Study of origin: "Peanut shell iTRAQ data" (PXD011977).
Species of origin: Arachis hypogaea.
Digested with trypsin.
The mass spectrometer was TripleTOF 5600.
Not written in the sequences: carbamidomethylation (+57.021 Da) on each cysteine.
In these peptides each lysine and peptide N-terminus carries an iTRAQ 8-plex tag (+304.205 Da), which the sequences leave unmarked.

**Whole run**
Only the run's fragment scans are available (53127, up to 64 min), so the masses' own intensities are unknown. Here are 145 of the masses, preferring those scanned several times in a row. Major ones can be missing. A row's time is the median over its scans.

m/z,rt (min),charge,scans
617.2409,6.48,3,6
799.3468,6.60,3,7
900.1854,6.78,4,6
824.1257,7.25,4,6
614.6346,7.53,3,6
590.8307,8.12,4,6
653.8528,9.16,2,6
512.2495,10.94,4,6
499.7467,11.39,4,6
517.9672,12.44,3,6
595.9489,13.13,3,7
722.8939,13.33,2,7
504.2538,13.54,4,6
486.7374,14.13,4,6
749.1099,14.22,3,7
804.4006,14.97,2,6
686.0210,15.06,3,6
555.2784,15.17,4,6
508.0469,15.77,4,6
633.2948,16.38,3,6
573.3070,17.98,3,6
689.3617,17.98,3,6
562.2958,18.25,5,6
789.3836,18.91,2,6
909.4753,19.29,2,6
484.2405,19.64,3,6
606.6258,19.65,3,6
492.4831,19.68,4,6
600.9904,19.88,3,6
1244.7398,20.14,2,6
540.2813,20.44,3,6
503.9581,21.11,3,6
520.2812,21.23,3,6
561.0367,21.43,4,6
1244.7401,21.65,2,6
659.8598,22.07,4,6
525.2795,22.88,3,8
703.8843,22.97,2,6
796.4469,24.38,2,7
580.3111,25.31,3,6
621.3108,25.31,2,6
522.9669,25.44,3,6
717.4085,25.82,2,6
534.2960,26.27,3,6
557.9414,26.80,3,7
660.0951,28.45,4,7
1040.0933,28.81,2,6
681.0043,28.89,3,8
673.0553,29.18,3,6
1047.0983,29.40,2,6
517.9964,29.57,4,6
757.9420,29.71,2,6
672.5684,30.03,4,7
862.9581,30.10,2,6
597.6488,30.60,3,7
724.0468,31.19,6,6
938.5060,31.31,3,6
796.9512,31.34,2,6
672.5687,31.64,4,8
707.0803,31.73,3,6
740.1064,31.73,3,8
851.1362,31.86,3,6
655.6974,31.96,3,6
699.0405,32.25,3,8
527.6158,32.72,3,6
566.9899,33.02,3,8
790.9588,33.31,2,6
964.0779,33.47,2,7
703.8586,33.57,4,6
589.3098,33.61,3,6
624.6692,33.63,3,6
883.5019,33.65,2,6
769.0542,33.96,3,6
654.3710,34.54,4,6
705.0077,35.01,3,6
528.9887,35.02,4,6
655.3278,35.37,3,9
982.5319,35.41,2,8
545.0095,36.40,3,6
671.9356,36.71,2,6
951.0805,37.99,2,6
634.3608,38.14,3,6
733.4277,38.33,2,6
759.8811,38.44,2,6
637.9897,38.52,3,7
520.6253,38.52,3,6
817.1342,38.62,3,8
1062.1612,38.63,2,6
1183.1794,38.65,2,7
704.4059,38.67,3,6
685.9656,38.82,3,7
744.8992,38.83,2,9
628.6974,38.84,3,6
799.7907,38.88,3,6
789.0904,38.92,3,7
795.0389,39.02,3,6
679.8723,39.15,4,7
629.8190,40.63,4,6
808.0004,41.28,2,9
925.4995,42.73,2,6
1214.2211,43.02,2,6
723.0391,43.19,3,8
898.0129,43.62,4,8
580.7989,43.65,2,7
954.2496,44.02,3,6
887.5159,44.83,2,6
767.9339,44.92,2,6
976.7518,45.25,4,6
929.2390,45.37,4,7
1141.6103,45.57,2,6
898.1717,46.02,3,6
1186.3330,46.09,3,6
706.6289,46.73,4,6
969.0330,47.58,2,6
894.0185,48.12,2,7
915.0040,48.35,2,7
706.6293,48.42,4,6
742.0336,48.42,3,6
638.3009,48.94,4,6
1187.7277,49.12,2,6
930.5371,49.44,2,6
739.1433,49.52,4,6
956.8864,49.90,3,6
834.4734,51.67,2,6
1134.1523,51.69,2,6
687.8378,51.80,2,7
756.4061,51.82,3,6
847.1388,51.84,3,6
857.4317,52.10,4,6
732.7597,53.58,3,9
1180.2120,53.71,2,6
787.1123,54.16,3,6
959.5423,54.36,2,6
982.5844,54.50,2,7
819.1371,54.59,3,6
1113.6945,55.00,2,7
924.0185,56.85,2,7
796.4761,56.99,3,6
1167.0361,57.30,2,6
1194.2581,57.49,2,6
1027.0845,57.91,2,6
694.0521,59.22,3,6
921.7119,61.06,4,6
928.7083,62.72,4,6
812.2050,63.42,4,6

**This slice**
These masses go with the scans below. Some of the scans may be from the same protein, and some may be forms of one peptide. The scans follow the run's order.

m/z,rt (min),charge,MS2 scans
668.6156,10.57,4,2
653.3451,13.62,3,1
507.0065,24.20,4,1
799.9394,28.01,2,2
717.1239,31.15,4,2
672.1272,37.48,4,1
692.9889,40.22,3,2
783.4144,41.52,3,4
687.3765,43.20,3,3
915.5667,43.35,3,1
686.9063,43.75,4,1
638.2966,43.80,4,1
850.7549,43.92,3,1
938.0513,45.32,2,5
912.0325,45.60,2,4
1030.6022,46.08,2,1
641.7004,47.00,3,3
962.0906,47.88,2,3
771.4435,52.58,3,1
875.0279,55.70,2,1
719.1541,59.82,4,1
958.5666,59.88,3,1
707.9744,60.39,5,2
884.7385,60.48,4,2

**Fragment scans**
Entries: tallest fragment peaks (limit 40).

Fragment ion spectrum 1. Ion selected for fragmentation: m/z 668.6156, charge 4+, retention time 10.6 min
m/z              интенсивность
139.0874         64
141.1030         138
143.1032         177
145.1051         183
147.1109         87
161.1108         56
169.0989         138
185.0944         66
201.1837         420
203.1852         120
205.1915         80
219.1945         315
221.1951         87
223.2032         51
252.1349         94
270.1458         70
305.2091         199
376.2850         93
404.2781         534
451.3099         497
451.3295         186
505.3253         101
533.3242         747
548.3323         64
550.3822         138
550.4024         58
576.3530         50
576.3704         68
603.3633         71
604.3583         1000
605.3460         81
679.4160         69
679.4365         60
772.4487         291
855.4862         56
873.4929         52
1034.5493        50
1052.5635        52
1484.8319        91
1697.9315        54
Leading candidate: VEAPATTNVKDEEEVK, near certain, 99%
Assignments: {"whole tag": 305.2091, "a1": 376.2850, "b1": 404.2781, "y1": 451.3099, "a2": 505.3253, "b2": 533.3242, "int KD": 548.3323, "y2": 550.3822, "a3": 576.3704, "b3": 604.3583, "y3": 679.4365, "b5": 772.4487, "b6-18": 855.4862, "b6": 873.4929, "y13^2": 1034.5493, "b14-18^2": 1052.5635, "y7": 1484.8319, "y9": 1697.9315}

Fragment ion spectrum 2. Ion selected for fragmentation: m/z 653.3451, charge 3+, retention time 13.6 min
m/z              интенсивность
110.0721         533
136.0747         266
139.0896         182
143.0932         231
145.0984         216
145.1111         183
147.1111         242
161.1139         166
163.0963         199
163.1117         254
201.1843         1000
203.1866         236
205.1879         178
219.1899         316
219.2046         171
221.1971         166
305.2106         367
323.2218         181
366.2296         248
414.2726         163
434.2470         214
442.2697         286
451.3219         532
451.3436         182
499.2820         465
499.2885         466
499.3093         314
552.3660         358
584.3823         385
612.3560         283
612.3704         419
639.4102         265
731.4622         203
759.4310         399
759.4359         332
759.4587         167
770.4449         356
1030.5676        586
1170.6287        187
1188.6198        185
Leading candidate: HGIFVGDASMSTK, near certain, 99%
Assignments: {"imm H": 110.0721, "whole tag": 305.2106, "a1": 414.2726, "b1": 442.2697, "y1": 451.3219, "b2": 499.2885, "y2": 552.3660, "a3": 584.3823, "b3": 612.3704, "y3": 639.4102, "b4": 759.4359, "y4": 770.4449, "b7": 1030.5676, "b9-18": 1170.6287, "b9": 1188.6198}

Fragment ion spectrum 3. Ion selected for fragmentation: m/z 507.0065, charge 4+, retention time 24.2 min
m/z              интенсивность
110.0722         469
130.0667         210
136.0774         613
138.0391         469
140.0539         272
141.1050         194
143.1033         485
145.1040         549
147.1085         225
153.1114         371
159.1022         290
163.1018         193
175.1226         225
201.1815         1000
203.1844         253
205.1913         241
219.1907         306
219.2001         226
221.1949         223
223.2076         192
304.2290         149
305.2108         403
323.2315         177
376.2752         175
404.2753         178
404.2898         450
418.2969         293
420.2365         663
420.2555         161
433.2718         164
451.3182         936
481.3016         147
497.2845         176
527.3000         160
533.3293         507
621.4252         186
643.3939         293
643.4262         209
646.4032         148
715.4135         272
Leading candidate: no peptide assigned

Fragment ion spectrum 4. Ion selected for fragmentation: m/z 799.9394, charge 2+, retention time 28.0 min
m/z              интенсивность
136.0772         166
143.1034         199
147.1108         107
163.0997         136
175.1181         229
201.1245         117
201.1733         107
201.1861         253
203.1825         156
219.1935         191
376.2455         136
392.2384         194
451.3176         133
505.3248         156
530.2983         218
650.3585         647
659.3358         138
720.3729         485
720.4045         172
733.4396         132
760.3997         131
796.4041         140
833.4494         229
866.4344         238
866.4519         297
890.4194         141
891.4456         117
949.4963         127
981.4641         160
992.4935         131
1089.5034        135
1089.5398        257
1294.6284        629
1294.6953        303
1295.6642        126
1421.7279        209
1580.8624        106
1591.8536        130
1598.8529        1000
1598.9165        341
Leading candidate: SLLDTDLAGYAR, near certain, 99%
Assignments: {"imm Y": 136.0772, "y1": 175.1181, "b1": 392.2384, "b2": 505.3248, "y6": 650.3585, "b4": 733.4396, "y8": 866.4344, "b6": 949.4963, "y9": 981.4641, "p": 1598.8529}

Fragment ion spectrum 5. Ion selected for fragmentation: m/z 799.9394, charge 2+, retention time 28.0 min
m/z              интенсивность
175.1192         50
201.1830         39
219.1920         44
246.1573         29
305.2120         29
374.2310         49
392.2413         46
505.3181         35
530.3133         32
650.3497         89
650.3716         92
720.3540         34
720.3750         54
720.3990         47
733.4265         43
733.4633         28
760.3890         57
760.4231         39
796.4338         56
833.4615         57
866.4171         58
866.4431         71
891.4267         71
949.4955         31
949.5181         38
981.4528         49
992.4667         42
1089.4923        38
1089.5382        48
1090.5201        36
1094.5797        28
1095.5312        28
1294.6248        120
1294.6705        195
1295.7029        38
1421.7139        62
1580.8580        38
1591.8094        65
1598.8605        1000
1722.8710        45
The same precursor as scan 4 and at about the same time. The peaks in common include that scan's b1, b4, b6, y1, y6, y8 and y9.
Leading candidate: SLLDTDLAGYAR, very likely, 90%
Assignments: {"y1": 175.1192, "y2": 246.1573, "whole tag": 305.2120, "b1": 392.2413, "y6": 650.3716, "b4": 733.4265, "y8": 866.4431, "b6": 949.5181, "y9": 981.4528}

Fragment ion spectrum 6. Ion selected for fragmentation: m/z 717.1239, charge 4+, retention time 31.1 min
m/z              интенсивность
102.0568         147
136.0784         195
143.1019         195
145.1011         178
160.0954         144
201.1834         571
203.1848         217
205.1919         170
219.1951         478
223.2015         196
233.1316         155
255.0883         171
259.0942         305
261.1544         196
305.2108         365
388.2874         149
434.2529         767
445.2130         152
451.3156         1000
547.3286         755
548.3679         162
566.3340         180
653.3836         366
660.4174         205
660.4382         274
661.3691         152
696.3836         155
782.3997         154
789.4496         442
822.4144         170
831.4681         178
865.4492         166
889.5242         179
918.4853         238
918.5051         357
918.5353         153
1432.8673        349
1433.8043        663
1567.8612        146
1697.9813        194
Leading candidate: ELIEEFAKEEQEESDK, near certain, 99%
Assignments: {"whole tag": 305.2108, "b1": 434.2529, "y1": 451.3156, "b2": 547.3286, "y2": 566.3340, "y3": 653.3836, "b3": 660.4174, "y4": 782.3997, "b4": 789.4496, "y9^2": 865.4492, "b5": 918.5051, "b9": 1697.9813}

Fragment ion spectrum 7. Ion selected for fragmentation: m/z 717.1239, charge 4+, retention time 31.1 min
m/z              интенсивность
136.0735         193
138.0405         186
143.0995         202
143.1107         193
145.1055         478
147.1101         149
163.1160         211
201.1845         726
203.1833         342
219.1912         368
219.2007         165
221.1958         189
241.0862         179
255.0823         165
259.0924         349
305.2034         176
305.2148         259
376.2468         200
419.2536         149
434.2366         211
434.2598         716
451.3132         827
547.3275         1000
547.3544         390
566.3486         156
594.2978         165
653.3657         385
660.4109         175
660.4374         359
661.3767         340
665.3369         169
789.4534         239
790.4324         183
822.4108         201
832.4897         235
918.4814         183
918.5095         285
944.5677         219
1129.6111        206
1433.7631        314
The same precursor as scan 6 and at about the same time. Recurring here: scan 6's b1, b2, b3, b4, b5 and y1.
Leading candidate: ELIEEFAKEEQEESDK, very likely, 90%
Assignments: {"b1": 434.2598, "y1": 451.3132, "b2": 547.3275, "y2": 566.3486, "y3": 653.3657, "b3": 660.4109, "b4": 789.4534, "b5": 918.5095}

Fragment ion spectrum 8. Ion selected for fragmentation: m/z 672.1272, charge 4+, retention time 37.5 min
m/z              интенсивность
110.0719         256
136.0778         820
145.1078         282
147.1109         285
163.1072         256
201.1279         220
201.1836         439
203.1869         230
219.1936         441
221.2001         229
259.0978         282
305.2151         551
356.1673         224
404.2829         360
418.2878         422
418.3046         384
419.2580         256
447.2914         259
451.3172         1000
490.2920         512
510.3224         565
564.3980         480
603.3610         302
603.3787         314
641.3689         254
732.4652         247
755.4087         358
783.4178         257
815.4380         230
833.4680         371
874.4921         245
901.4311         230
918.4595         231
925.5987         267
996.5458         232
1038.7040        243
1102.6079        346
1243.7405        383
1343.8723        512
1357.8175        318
Leading candidate: VLQNDIDLLNPPAELEKR, toss-up, 60% / GQIPTCFKNFTAM[+15.9949]IK selected as M+1, long shot, 5% / another sequence or form, long shot, 35%
More than one sequence is compatible with the scan.
Assignments (first sequence): {"whole tag": 305.2151, "b1": 404.2829, "b5": 874.4921, "b7": 1102.6079, "y8": 1243.7405}

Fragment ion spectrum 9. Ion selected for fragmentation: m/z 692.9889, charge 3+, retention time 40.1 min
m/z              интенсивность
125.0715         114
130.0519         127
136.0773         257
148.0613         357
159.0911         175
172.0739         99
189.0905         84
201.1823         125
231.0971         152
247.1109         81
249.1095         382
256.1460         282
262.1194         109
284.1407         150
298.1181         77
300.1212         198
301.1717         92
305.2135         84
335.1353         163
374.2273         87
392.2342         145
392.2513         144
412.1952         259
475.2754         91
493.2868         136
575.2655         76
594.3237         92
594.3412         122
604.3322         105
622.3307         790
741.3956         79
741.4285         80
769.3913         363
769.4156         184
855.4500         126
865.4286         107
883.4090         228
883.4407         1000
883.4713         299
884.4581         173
Leading candidate: STEFNPWQYGNLSTE, near certain, 99%
Assignments: {"y1-18": 130.0519, "imm Y": 136.0773, "y1": 148.0613, "imm W": 159.0911, "y2-18": 231.0971, "y2": 249.1095, "int FN": 262.1194, "whole tag": 305.2135, "int YGN": 335.1353, "b1": 392.2513, "int PWQ": 412.1952, "b2-18": 475.2754, "b2": 493.2868, "a3": 594.3412, "b3-18": 604.3322, "b3": 622.3307, "b4": 769.3913, "a5": 855.4500, "b5-18": 865.4286, "b5": 883.4407}

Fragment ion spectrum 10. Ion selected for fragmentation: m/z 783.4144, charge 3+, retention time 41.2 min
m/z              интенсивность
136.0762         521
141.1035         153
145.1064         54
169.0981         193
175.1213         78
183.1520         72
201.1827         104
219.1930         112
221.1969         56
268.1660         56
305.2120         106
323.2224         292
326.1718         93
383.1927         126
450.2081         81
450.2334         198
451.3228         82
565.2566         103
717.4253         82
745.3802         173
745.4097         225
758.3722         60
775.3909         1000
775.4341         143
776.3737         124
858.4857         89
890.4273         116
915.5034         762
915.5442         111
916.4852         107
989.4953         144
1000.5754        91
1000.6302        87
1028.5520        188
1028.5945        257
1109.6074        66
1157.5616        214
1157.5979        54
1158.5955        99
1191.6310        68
Leading candidate: Q[-17.0265]ISELGIYPAVDPLDSTSR, likely, 70% / another sequence or form, long shot, 30%
Assignments: {"imm Y": 136.0762, "int PA-28": 141.1035, "int PA": 169.0981, "y1": 175.1213, "int PAV": 268.1660, "whole tag": 305.2120, "int DPL": 326.1718, "int PAVD": 383.1927, "y4": 450.2334, "y5": 565.2566, "b4": 745.4097, "y7-17": 758.3722, "y7": 775.3909, "b5": 858.4857, "y8": 890.4273, "b6": 915.5034, "y9": 989.4953, "b7": 1028.5945, "y11": 1157.5616}

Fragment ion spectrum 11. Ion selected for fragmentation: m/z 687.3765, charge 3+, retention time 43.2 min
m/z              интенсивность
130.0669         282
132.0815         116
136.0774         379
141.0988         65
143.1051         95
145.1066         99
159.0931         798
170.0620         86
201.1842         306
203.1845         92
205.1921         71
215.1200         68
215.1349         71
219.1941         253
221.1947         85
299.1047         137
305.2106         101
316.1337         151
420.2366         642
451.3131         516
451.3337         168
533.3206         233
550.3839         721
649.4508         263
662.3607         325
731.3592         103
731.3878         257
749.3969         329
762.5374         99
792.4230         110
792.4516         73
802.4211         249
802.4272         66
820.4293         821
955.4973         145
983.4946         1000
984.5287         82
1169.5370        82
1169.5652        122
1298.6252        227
Leading candidate: DIESAYWELVVK, near certain, 99%
Assignments: {"imm Y": 136.0774, "imm W": 159.0931, "whole tag": 305.2106, "b1": 420.2366, "y1": 451.3131, "b2": 533.3206, "y2": 550.3839, "y3": 649.4508, "b3": 662.3607, "b4-18": 731.3878, "b4": 749.3969, "y4": 762.5374, "b5-18": 802.4272, "b5": 820.4293, "a6": 955.4973, "b6": 983.4946, "b7": 1169.5652, "b8": 1298.6252}

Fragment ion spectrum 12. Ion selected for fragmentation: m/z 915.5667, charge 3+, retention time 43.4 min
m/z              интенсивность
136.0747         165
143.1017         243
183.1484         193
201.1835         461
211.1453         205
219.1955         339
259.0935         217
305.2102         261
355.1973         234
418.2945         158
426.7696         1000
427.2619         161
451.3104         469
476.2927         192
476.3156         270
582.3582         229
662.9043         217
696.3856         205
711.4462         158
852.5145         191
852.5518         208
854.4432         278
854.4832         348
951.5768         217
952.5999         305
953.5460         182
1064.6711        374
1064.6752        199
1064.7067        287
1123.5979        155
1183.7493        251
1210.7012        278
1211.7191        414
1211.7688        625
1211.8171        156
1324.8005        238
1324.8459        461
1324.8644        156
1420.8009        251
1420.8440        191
Leading candidate: KDVIFLPISGLVGTNMK, near certain, 99%
Assignments: {"int LP-28": 183.1484, "int LP": 211.1453, "int PISG": 355.1973, "b2^2": 426.7696, "y1": 451.3104, "b3^2": 476.3156, "y2": 582.3582, "b7^2": 711.4462, "b2": 852.5518, "y5": 854.4832, "y6": 953.5460, "b4": 1064.7067, "b5": 1211.7688, "b6": 1324.8459, "y11": 1420.8009}

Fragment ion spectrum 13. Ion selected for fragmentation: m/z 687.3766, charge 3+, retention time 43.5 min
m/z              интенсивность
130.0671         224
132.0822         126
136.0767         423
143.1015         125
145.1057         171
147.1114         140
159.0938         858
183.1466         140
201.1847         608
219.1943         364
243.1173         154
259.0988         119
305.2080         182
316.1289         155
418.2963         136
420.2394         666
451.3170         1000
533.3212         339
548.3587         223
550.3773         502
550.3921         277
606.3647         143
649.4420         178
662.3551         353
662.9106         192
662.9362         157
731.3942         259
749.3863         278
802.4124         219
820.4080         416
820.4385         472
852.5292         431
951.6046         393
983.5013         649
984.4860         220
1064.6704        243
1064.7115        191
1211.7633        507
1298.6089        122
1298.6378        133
The same precursor as scan 11 and at about the same time. The peaks in common include scan 11's b3, b4, b5, b6, b8, y1, y2 and y3.
Leading candidate: DIESAYWELVVK, near certain, 99%
Assignments: {"imm Y": 136.0767, "imm W": 159.0938, "int WE": 316.1289, "b1": 420.2394, "y1": 451.3170, "b2": 533.3212, "y2": 550.3921, "y3": 649.4420, "b3": 662.3551, "b4-18": 731.3942, "b4": 749.3863, "b5-18": 802.4124, "b5": 820.4385, "b6": 983.5013, "b8": 1298.6089}

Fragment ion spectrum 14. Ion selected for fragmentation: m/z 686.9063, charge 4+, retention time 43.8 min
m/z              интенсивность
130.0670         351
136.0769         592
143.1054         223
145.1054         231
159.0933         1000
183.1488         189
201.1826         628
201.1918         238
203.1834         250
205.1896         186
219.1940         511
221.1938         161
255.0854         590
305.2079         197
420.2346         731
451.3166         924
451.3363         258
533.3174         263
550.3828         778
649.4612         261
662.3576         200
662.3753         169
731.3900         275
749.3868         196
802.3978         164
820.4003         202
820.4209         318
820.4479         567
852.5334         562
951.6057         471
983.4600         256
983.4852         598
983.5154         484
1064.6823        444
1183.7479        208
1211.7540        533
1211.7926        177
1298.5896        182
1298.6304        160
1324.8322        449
The same neutral mass as scan 12, in a different charge state and at about the same time. Recurring here: that scan's b2, b5, b6 and y1.
Leading candidate: KDVIFLPISGLVGTNMK, very likely, 90%
Assignments: {"whole tag": 305.2079, "y1": 451.3166, "y10^2": 662.3753, "b2": 852.5334, "b3": 951.6057, "b4": 1064.6823, "b5": 1211.7540, "b6": 1324.8322}

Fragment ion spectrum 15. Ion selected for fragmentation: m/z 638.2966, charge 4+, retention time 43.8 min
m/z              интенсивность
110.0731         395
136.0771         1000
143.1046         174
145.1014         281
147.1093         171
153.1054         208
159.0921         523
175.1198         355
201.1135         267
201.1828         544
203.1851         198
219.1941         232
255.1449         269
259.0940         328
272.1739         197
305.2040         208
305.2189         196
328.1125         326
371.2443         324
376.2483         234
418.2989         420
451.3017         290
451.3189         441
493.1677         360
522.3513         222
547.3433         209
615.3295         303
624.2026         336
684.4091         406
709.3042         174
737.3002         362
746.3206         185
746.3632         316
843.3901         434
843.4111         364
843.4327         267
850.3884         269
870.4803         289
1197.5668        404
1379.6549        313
Leading candidate: IEHWPDDLSFYPMEDVPR, near certain, 99%
Assignments: {"imm H": 110.0731, "imm Y": 136.0771, "imm W": 159.0921, "y1": 175.1198, "y2-17": 255.1449, "y2": 272.1739, "y3": 371.2443, "b1": 418.2989, "b2": 547.3433, "b3": 684.4091, "y6": 746.3632, "y7": 843.4111, "b4": 870.4803}

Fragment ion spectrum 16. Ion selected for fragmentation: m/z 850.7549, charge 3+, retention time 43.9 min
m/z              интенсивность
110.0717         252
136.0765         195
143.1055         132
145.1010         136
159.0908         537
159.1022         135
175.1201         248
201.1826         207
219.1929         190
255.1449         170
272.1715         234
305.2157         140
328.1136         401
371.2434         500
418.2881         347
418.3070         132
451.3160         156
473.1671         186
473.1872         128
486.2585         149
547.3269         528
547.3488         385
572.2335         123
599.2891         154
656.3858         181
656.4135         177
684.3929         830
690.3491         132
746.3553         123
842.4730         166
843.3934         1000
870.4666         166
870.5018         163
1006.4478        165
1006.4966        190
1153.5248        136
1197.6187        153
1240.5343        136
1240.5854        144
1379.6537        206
Same neutral mass as scan 15, in a different charge state and at about the same time. Shared peaks include that scan's b2, b3, b4, y1, y2, y3, y6 and y7.
Leading candidate: IEHWPDDLSFYPMEDVPR, near certain, 99%
Assignments: {"imm H": 110.0717, "imm Y": 136.0765, "imm W": 159.0908, "y1": 175.1201, "y2-17": 255.1449, "y2": 272.1715, "int PDD": 328.1136, "y3": 371.2434, "b1": 418.2881, "int PMED": 473.1671, "y4": 486.2585, "b2": 547.3488, "int PMEDV": 572.2335, "b7^2": 599.2891, "a3": 656.4135, "b3": 684.3929, "b9-18^2": 690.3491, "y6": 746.3553, "a4": 842.4730, "y7": 843.3934, "b4": 870.4666, "y8": 1006.4478, "y9": 1153.5248, "y10": 1240.5854, "b9-18": 1379.6537}

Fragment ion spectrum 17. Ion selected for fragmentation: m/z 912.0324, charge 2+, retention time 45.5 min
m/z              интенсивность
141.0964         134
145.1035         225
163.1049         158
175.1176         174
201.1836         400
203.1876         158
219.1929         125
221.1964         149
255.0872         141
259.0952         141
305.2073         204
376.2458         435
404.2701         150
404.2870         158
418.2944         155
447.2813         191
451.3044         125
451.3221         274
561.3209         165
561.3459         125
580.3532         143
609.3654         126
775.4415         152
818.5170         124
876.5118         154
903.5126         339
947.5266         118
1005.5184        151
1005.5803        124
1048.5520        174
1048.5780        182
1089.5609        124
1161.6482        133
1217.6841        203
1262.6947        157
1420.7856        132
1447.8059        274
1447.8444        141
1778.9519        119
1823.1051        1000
Leading candidate: AANTLTEVLFLGNR, near certain, 99%
Assignments: {"y1": 175.1176, "whole tag": 305.2073, "b1": 376.2458, "b2": 447.2813, "b3": 561.3209, "b5": 775.4415, "b6": 876.5118, "p-17^2": 903.5126, "y8": 947.5266, "y9": 1048.5780, "y10": 1161.6482, "b9": 1217.6841, "y11": 1262.6947, "y13": 1447.8059}

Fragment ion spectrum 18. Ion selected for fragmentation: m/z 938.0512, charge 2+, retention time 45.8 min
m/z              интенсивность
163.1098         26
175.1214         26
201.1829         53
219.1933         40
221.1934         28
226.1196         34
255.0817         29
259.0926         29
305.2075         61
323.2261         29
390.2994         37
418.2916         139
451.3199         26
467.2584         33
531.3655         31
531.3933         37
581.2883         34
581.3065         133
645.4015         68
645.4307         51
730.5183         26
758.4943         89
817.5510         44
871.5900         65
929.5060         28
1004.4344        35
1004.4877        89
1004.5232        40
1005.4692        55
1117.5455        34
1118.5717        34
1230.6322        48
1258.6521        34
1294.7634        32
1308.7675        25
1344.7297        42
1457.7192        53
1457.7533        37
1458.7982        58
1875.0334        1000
Leading candidate: ILNIIPNPDGTFTR, very likely, 90%
Assignments: {"y1": 175.1214, "a1": 390.2994, "b1": 418.2916, "y5": 581.3065, "b3": 645.4307, "b4": 758.4943, "b5": 871.5900, "p-17^2": 929.5060, "y9": 1004.4877, "y10": 1117.5455, "y11": 1230.6322, "b9": 1294.7634, "y13": 1457.7533}

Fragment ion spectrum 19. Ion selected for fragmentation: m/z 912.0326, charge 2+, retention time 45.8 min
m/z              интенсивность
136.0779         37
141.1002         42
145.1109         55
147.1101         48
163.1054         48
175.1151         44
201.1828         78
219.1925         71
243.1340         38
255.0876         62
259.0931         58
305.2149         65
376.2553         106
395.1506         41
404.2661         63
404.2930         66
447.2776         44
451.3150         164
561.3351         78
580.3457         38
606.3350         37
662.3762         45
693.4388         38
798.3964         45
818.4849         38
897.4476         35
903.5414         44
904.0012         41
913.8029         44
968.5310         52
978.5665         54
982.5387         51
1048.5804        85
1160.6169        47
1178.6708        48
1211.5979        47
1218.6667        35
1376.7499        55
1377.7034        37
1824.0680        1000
Same precursor as scan 17 and at about the same time. Shared peaks include that scan's b1, b3 and y9.
Leading candidate: AANTLTEVLFLGNR, very likely, 90%
Assignments: {"whole tag": 305.2149, "b1": 376.2553, "b3": 561.3351, "y5": 606.3350, "b4": 662.3762, "y7": 818.4849, "y9": 1048.5804, "y12": 1376.7499}

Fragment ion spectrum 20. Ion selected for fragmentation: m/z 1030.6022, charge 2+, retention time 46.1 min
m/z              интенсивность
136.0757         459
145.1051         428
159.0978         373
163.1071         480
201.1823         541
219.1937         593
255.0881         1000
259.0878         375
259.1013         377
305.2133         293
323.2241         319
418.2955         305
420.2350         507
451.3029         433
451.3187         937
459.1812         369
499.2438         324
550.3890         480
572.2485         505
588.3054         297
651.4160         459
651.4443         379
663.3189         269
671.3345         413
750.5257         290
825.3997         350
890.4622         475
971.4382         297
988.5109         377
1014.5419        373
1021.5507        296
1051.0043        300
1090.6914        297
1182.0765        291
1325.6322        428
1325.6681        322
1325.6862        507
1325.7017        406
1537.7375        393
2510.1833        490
Same neutral mass as scan 13, in a different charge state, but 3 min later. The peaks in common include scan 13's b1, y1 and y2.
Leading candidate: DIESAYWELVVK, very likely, 90%
Assignments: {"imm Y": 136.0757, "whole tag": 305.2133, "b1": 420.2350, "y1": 451.3187, "y2": 550.3890}

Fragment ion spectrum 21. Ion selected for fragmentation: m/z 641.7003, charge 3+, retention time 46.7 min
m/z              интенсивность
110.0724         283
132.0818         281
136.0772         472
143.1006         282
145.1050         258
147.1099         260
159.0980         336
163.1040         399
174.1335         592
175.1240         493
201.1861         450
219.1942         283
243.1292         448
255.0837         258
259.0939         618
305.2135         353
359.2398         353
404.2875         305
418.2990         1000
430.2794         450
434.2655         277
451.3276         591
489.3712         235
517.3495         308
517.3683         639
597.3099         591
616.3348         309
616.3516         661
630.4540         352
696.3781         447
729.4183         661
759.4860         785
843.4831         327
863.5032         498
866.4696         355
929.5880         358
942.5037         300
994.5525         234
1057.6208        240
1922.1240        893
Leading candidate: LVLEVAQHLGEGVVR, near certain, 99%
Assignments: {"imm H": 110.0724, "whole tag": 305.2135, "b1": 418.2990, "y4": 430.2794, "a2": 489.3712, "b2": 517.3683, "y6": 616.3348, "b3": 630.4540, "y7": 729.4183, "b4": 759.4860, "y8": 866.4696, "b6": 929.5880, "y9": 994.5525}

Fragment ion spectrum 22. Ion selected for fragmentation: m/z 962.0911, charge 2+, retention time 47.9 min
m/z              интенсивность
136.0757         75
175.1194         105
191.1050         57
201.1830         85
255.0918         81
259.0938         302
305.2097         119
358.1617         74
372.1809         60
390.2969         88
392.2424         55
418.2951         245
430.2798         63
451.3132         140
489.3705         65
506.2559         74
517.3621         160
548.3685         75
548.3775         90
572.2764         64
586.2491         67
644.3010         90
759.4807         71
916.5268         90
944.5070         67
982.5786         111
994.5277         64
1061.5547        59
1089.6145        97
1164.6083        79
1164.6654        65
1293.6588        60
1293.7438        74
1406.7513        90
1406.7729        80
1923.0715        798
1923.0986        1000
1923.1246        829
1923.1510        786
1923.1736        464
Same neutral mass as scan 21, at another charge. The peaks in common include that scan's b1, b2, b4 and y4.
Leading candidate: LVLEVAQHLGEGVVR, very likely, 90%
Assignments: {"y1": 175.1194, "whole tag": 305.2097, "a1": 390.2969, "b1": 418.2951, "y4": 430.2798, "a2": 489.3705, "b2": 517.3621, "b4": 759.4807, "y9": 994.5277, "y11": 1164.6654, "y13": 1406.7729, "p": 1923.1246}

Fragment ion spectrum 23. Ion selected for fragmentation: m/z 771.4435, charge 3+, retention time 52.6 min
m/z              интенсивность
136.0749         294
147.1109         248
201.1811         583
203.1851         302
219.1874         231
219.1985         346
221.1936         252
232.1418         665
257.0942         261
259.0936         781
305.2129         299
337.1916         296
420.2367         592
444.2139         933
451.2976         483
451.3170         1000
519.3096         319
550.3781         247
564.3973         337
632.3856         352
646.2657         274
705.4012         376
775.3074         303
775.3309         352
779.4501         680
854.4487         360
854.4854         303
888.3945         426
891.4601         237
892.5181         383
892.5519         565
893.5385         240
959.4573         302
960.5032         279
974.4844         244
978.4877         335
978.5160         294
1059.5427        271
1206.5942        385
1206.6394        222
Compared with scan 14, the neutral mass is about 432.29 Da lighter. Shared peaks include scan 14's y1. Shifted by that mass: scan 14's b2 to 420.2367 (b1 here), b3 to 519.3096 (b2 here), b4 to 632.3856 (b3 here), b5 to 779.4501 (b4 here), b6 to 892.5519 (b5 here).
Leading candidate: DVIFLPISGLVGTNMK, very likely, 90%
Assignments: {"whole tag": 305.2129, "b1": 420.2367, "y1": 451.3170, "b2": 519.3096, "b3": 632.3856, "b4": 779.4501, "y5": 854.4854, "b5": 892.5519}

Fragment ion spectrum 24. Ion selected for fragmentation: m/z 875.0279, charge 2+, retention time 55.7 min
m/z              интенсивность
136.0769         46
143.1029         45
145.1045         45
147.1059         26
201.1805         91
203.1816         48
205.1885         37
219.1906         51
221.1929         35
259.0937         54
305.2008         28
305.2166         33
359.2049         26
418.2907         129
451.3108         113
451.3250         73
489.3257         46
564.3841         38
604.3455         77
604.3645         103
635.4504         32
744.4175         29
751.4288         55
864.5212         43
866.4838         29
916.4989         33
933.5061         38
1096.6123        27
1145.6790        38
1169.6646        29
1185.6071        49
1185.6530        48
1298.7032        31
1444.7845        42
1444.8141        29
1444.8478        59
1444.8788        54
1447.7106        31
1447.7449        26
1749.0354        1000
Leading candidate: LADFLSYALK, near certain, 99%
Assignments: {"imm Y": 136.0769, "whole tag": 305.2166, "b1": 418.2907, "y1": 451.3250, "b2": 489.3257, "b3": 604.3645, "y3": 635.4504, "b4": 751.4288, "b5": 864.5212, "b7-18": 1096.6123, "y7": 1145.6790, "b8": 1185.6530}

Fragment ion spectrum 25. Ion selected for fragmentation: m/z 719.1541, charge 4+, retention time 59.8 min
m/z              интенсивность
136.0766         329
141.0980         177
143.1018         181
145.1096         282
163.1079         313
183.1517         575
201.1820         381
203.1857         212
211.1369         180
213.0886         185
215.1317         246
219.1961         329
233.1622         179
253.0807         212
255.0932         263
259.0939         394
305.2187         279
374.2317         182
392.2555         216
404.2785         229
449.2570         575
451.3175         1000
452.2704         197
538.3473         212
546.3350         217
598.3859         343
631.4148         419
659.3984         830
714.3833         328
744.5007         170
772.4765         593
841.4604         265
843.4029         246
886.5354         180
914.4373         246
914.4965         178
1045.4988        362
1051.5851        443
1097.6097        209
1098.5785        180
Leading candidate: SGPLLNETFLGLLYPIENFK, very likely, 90%
Assignments: {"imm Y": 136.0766, "y1": 451.3175, "y2": 598.3859, "b4": 659.3984, "b5": 772.4765, "y4": 841.4604, "b6": 886.5354, "y15^2": 1051.5851}

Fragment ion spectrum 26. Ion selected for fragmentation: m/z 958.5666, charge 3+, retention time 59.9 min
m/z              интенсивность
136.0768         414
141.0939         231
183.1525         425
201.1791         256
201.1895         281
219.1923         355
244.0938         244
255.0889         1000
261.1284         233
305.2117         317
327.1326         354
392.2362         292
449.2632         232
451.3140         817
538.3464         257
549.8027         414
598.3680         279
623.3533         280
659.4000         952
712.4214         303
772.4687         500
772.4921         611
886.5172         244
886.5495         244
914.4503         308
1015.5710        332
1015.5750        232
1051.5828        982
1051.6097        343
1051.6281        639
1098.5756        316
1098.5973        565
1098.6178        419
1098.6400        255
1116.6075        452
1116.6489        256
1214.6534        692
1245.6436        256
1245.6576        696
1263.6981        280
Same neutral mass as scan 25, at another charge and at about the same time. The peaks in common include scan 25's b4, b5, b6, y1 and y15^2.
Leading candidate: SGPLLNETFLGLLYPIENFK, near certain, 99%
Assignments: {"imm Y": 136.0768, "int NE": 244.0938, "whole tag": 305.2117, "b1": 392.2362, "b2": 449.2632, "y1": 451.3140, "b4": 659.4000, "y3": 712.4214, "b5": 772.4921, "b6": 886.5172, "b7": 1015.5710, "y15^2": 1051.5828, "y6": 1051.6097, "b8-18": 1098.6178, "b8": 1116.6075, "y7": 1214.6534, "b9-18": 1245.6576, "b9": 1263.6981}

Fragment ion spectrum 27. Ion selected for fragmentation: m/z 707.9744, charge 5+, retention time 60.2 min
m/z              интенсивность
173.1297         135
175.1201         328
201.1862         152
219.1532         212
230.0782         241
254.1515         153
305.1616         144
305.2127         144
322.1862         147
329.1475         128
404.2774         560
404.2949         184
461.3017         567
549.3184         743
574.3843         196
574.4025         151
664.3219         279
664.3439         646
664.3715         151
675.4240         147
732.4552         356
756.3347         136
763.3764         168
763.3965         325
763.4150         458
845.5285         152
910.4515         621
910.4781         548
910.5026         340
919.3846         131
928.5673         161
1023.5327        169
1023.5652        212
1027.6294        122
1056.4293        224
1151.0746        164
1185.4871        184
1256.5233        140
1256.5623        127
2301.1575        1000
Leading candidate: VGLTGLTVAEHFRDAEGQDVLLFVDNIFR, near certain, 99%
Assignments: {"y1": 175.1201, "int DN": 230.0782, "y2-17": 305.1616, "whole tag": 305.2127, "y2": 322.1862, "int VDN": 329.1475, "b1": 404.2774, "b2": 461.3017, "y4": 549.3184, "b3": 574.3843, "y5": 664.3439, "b4": 675.4240, "b5": 732.4552, "y6": 763.4150, "b6": 845.5285, "y7": 910.4781, "b7-18": 928.5673, "y8": 1023.5652, "b8-18": 1027.6294, "b19^2": 1151.0746, "b19": 2301.1575}

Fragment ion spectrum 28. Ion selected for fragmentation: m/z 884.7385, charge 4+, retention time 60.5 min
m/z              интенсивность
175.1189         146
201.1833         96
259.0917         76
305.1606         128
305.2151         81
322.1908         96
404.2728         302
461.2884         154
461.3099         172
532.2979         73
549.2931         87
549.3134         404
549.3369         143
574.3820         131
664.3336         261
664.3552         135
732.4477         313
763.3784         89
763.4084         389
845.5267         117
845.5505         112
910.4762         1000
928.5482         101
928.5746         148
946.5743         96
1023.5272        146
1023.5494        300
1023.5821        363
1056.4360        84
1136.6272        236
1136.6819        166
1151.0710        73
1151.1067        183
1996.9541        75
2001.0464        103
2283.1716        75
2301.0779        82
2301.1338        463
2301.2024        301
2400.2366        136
The same neutral mass as scan 27, at another charge and at about the same time. The peaks in common include scan 27's b19, y1, y2, y4, y5, y6, y7 and y8.
Leading candidate: VGLTGLTVAEHFRDAEGQDVLLFVDNIFR, near certain, 99%
Assignments: {"y1": 175.1189, "y2-17": 305.1606, "y2": 322.1908, "b2": 461.3099, "y4-17": 532.2979, "y4": 549.3134, "b3": 574.3820, "y5": 664.3336, "b5": 732.4477, "y6": 763.4084, "b6": 845.5505, "y7": 910.4762, "b7-18": 928.5746, "b7": 946.5743, "y8": 1023.5494, "y9": 1136.6272, "b19^2": 1151.1067, "b16": 2001.0464, "b19-18": 2283.1716, "b19": 2301.2024, "b20": 2400.2366}

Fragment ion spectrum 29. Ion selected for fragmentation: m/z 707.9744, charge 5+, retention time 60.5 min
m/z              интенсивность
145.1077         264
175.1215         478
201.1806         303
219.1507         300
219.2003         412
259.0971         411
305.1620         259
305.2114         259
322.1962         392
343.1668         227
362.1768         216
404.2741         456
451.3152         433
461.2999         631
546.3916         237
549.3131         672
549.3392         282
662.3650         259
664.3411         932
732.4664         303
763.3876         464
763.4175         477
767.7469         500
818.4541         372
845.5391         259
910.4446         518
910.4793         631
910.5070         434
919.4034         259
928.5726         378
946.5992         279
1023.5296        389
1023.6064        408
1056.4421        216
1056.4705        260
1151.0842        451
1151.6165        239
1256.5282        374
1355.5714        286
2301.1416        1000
Same precursor as scan 27 and at about the same time. Shared peaks include scan 27's b6, b19, b19^2, y1, y4, y5, y6 and y7.
Leading candidate: VGLTGLTVAEHFRDAEGQDVLLFVDNIFR, very likely, 90%
Assignments: {"y1": 175.1215, "y2-17": 305.1620, "whole tag": 305.2114, "b1": 404.2741, "b2": 461.2999, "a3": 546.3916, "y4": 549.3131, "y5": 664.3411, "b5": 732.4664, "y6": 763.4175, "b6": 845.5391, "y7": 910.4793, "b7-18": 928.5726, "b7": 946.5992, "b19^2": 1151.0842, "b19": 2301.1416}

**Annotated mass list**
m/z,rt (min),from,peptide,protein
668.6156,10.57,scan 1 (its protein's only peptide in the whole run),VEAPATTNVKDEEEVK,"Protein TIC 40, chloroplastic (A0A445EVK2) (rests on one peptide)"
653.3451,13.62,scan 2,HGIFVGDASMSTK,Alpha/beta hydrolase fold-3 domain-containing protein (A0A444XW04)
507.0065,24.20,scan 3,no label,-
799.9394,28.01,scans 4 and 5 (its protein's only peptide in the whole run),SLLDTDLAGYAR,Uncharacterized protein (A0A445E3L3) (rests on one peptide)
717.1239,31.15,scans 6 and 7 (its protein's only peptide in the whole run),ELIEEFAKEEQEESDK,Chaperone protein dnaJ (A0A445DHJ6) (rests on one peptide)
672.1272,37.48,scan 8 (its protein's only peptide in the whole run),VLQNDIDLLNPPAELEKR (uncertain),"40S ribosomal protein S27 (A0A445BWT3), if the peptide is right (rests on one peptide)"
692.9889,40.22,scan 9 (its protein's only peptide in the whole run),STEFNPWQYGNLSTE,Oxysterol-binding protein (A0A445A9I3) (rests on one peptide)
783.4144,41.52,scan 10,Q[-17.0265]ISELGIYPAVDPLDSTSR (uncertain),"ATP synthase subunit beta (A0A444XW75), if the peptide is right"
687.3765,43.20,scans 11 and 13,DIESAYWELVVK,Uncharacterized protein (A0A445D9V9)
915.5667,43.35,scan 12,KDVIFLPISGLVGTNMK,Tr-type G domain-containing protein (A0A444Z0T7)
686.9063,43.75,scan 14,KDVIFLPISGLVGTNMK,Tr-type G domain-containing protein (A0A444Z0T7)
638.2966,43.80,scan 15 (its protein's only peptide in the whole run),IEHWPDDLSFYPMEDVPR,cytokinin dehydrogenase (A0A445ENX5) (rests on one peptide)
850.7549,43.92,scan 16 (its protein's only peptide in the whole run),IEHWPDDLSFYPMEDVPR,cytokinin dehydrogenase (A0A445ENX5) (rests on one peptide)
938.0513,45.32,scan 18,ILNIIPNPDGTFTR,Alpha/beta hydrolase fold-3 domain-containing protein (A0A444XW04)
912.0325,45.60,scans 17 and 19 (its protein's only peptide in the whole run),AANTLTEVLFLGNR,Cell wall hydroxyproline-rich glycoprotein (A0A444ZJG6) (rests on one peptide)
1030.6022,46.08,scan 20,DIESAYWELVVK,Uncharacterized protein (A0A445D9V9)
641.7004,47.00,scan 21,LVLEVAQHLGEGVVR,ATP synthase subunit beta (A0A444XW75)
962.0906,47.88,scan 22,LVLEVAQHLGEGVVR,ATP synthase subunit beta (A0A444XW75)
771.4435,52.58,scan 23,DVIFLPISGLVGTNMK,Tr-type G domain-containing protein (A0A444Z0T7)
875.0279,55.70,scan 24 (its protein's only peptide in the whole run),LADFLSYALK,Lipoxygenase (A0A0D4CI32) (rests on one peptide)
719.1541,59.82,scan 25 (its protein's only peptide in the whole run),SGPLLNETFLGLLYPIENFK,Trafficking protein particle complex subunit 2-like protein (A0A445DCC9) (rests on one peptide)
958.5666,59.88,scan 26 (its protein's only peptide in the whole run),SGPLLNETFLGLLYPIENFK,Trafficking protein particle complex subunit 2-like protein (A0A445DCC9) (rests on one peptide)
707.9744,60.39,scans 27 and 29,VGLTGLTVAEHFRDAEGQDVLLFVDNIFR,ATP synthase subunit beta (A0A444XW75)
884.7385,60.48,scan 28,VGLTGLTVAEHFRDAEGQDVLLFVDNIFR,ATP synthase subunit beta (A0A444XW75)

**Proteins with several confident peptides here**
- Scans 2 and 18: 2 peptides of Alpha/beta hydrolase fold-3 domain-containing protein (Ahy_B09g100189, A0A444XW04). These scans cover residues 52-65 and 338-350 of its 359 residues.
- Scans 12, 14 and 23: 2 peptides of Tr-type G domain-containing protein (Ahy_B05g075259, A0A444Z0T7). These scans cover residues 259-275 of its 503 residues.
- Scans 21, 22, 27, 28 and 29: 2 peptides of ATP synthase subunit beta (Ahy_B09g099922, A0A444XW75). These scans cover residues 124-138 and 323-351 of its 570 residues. Scan 10 may belong here too.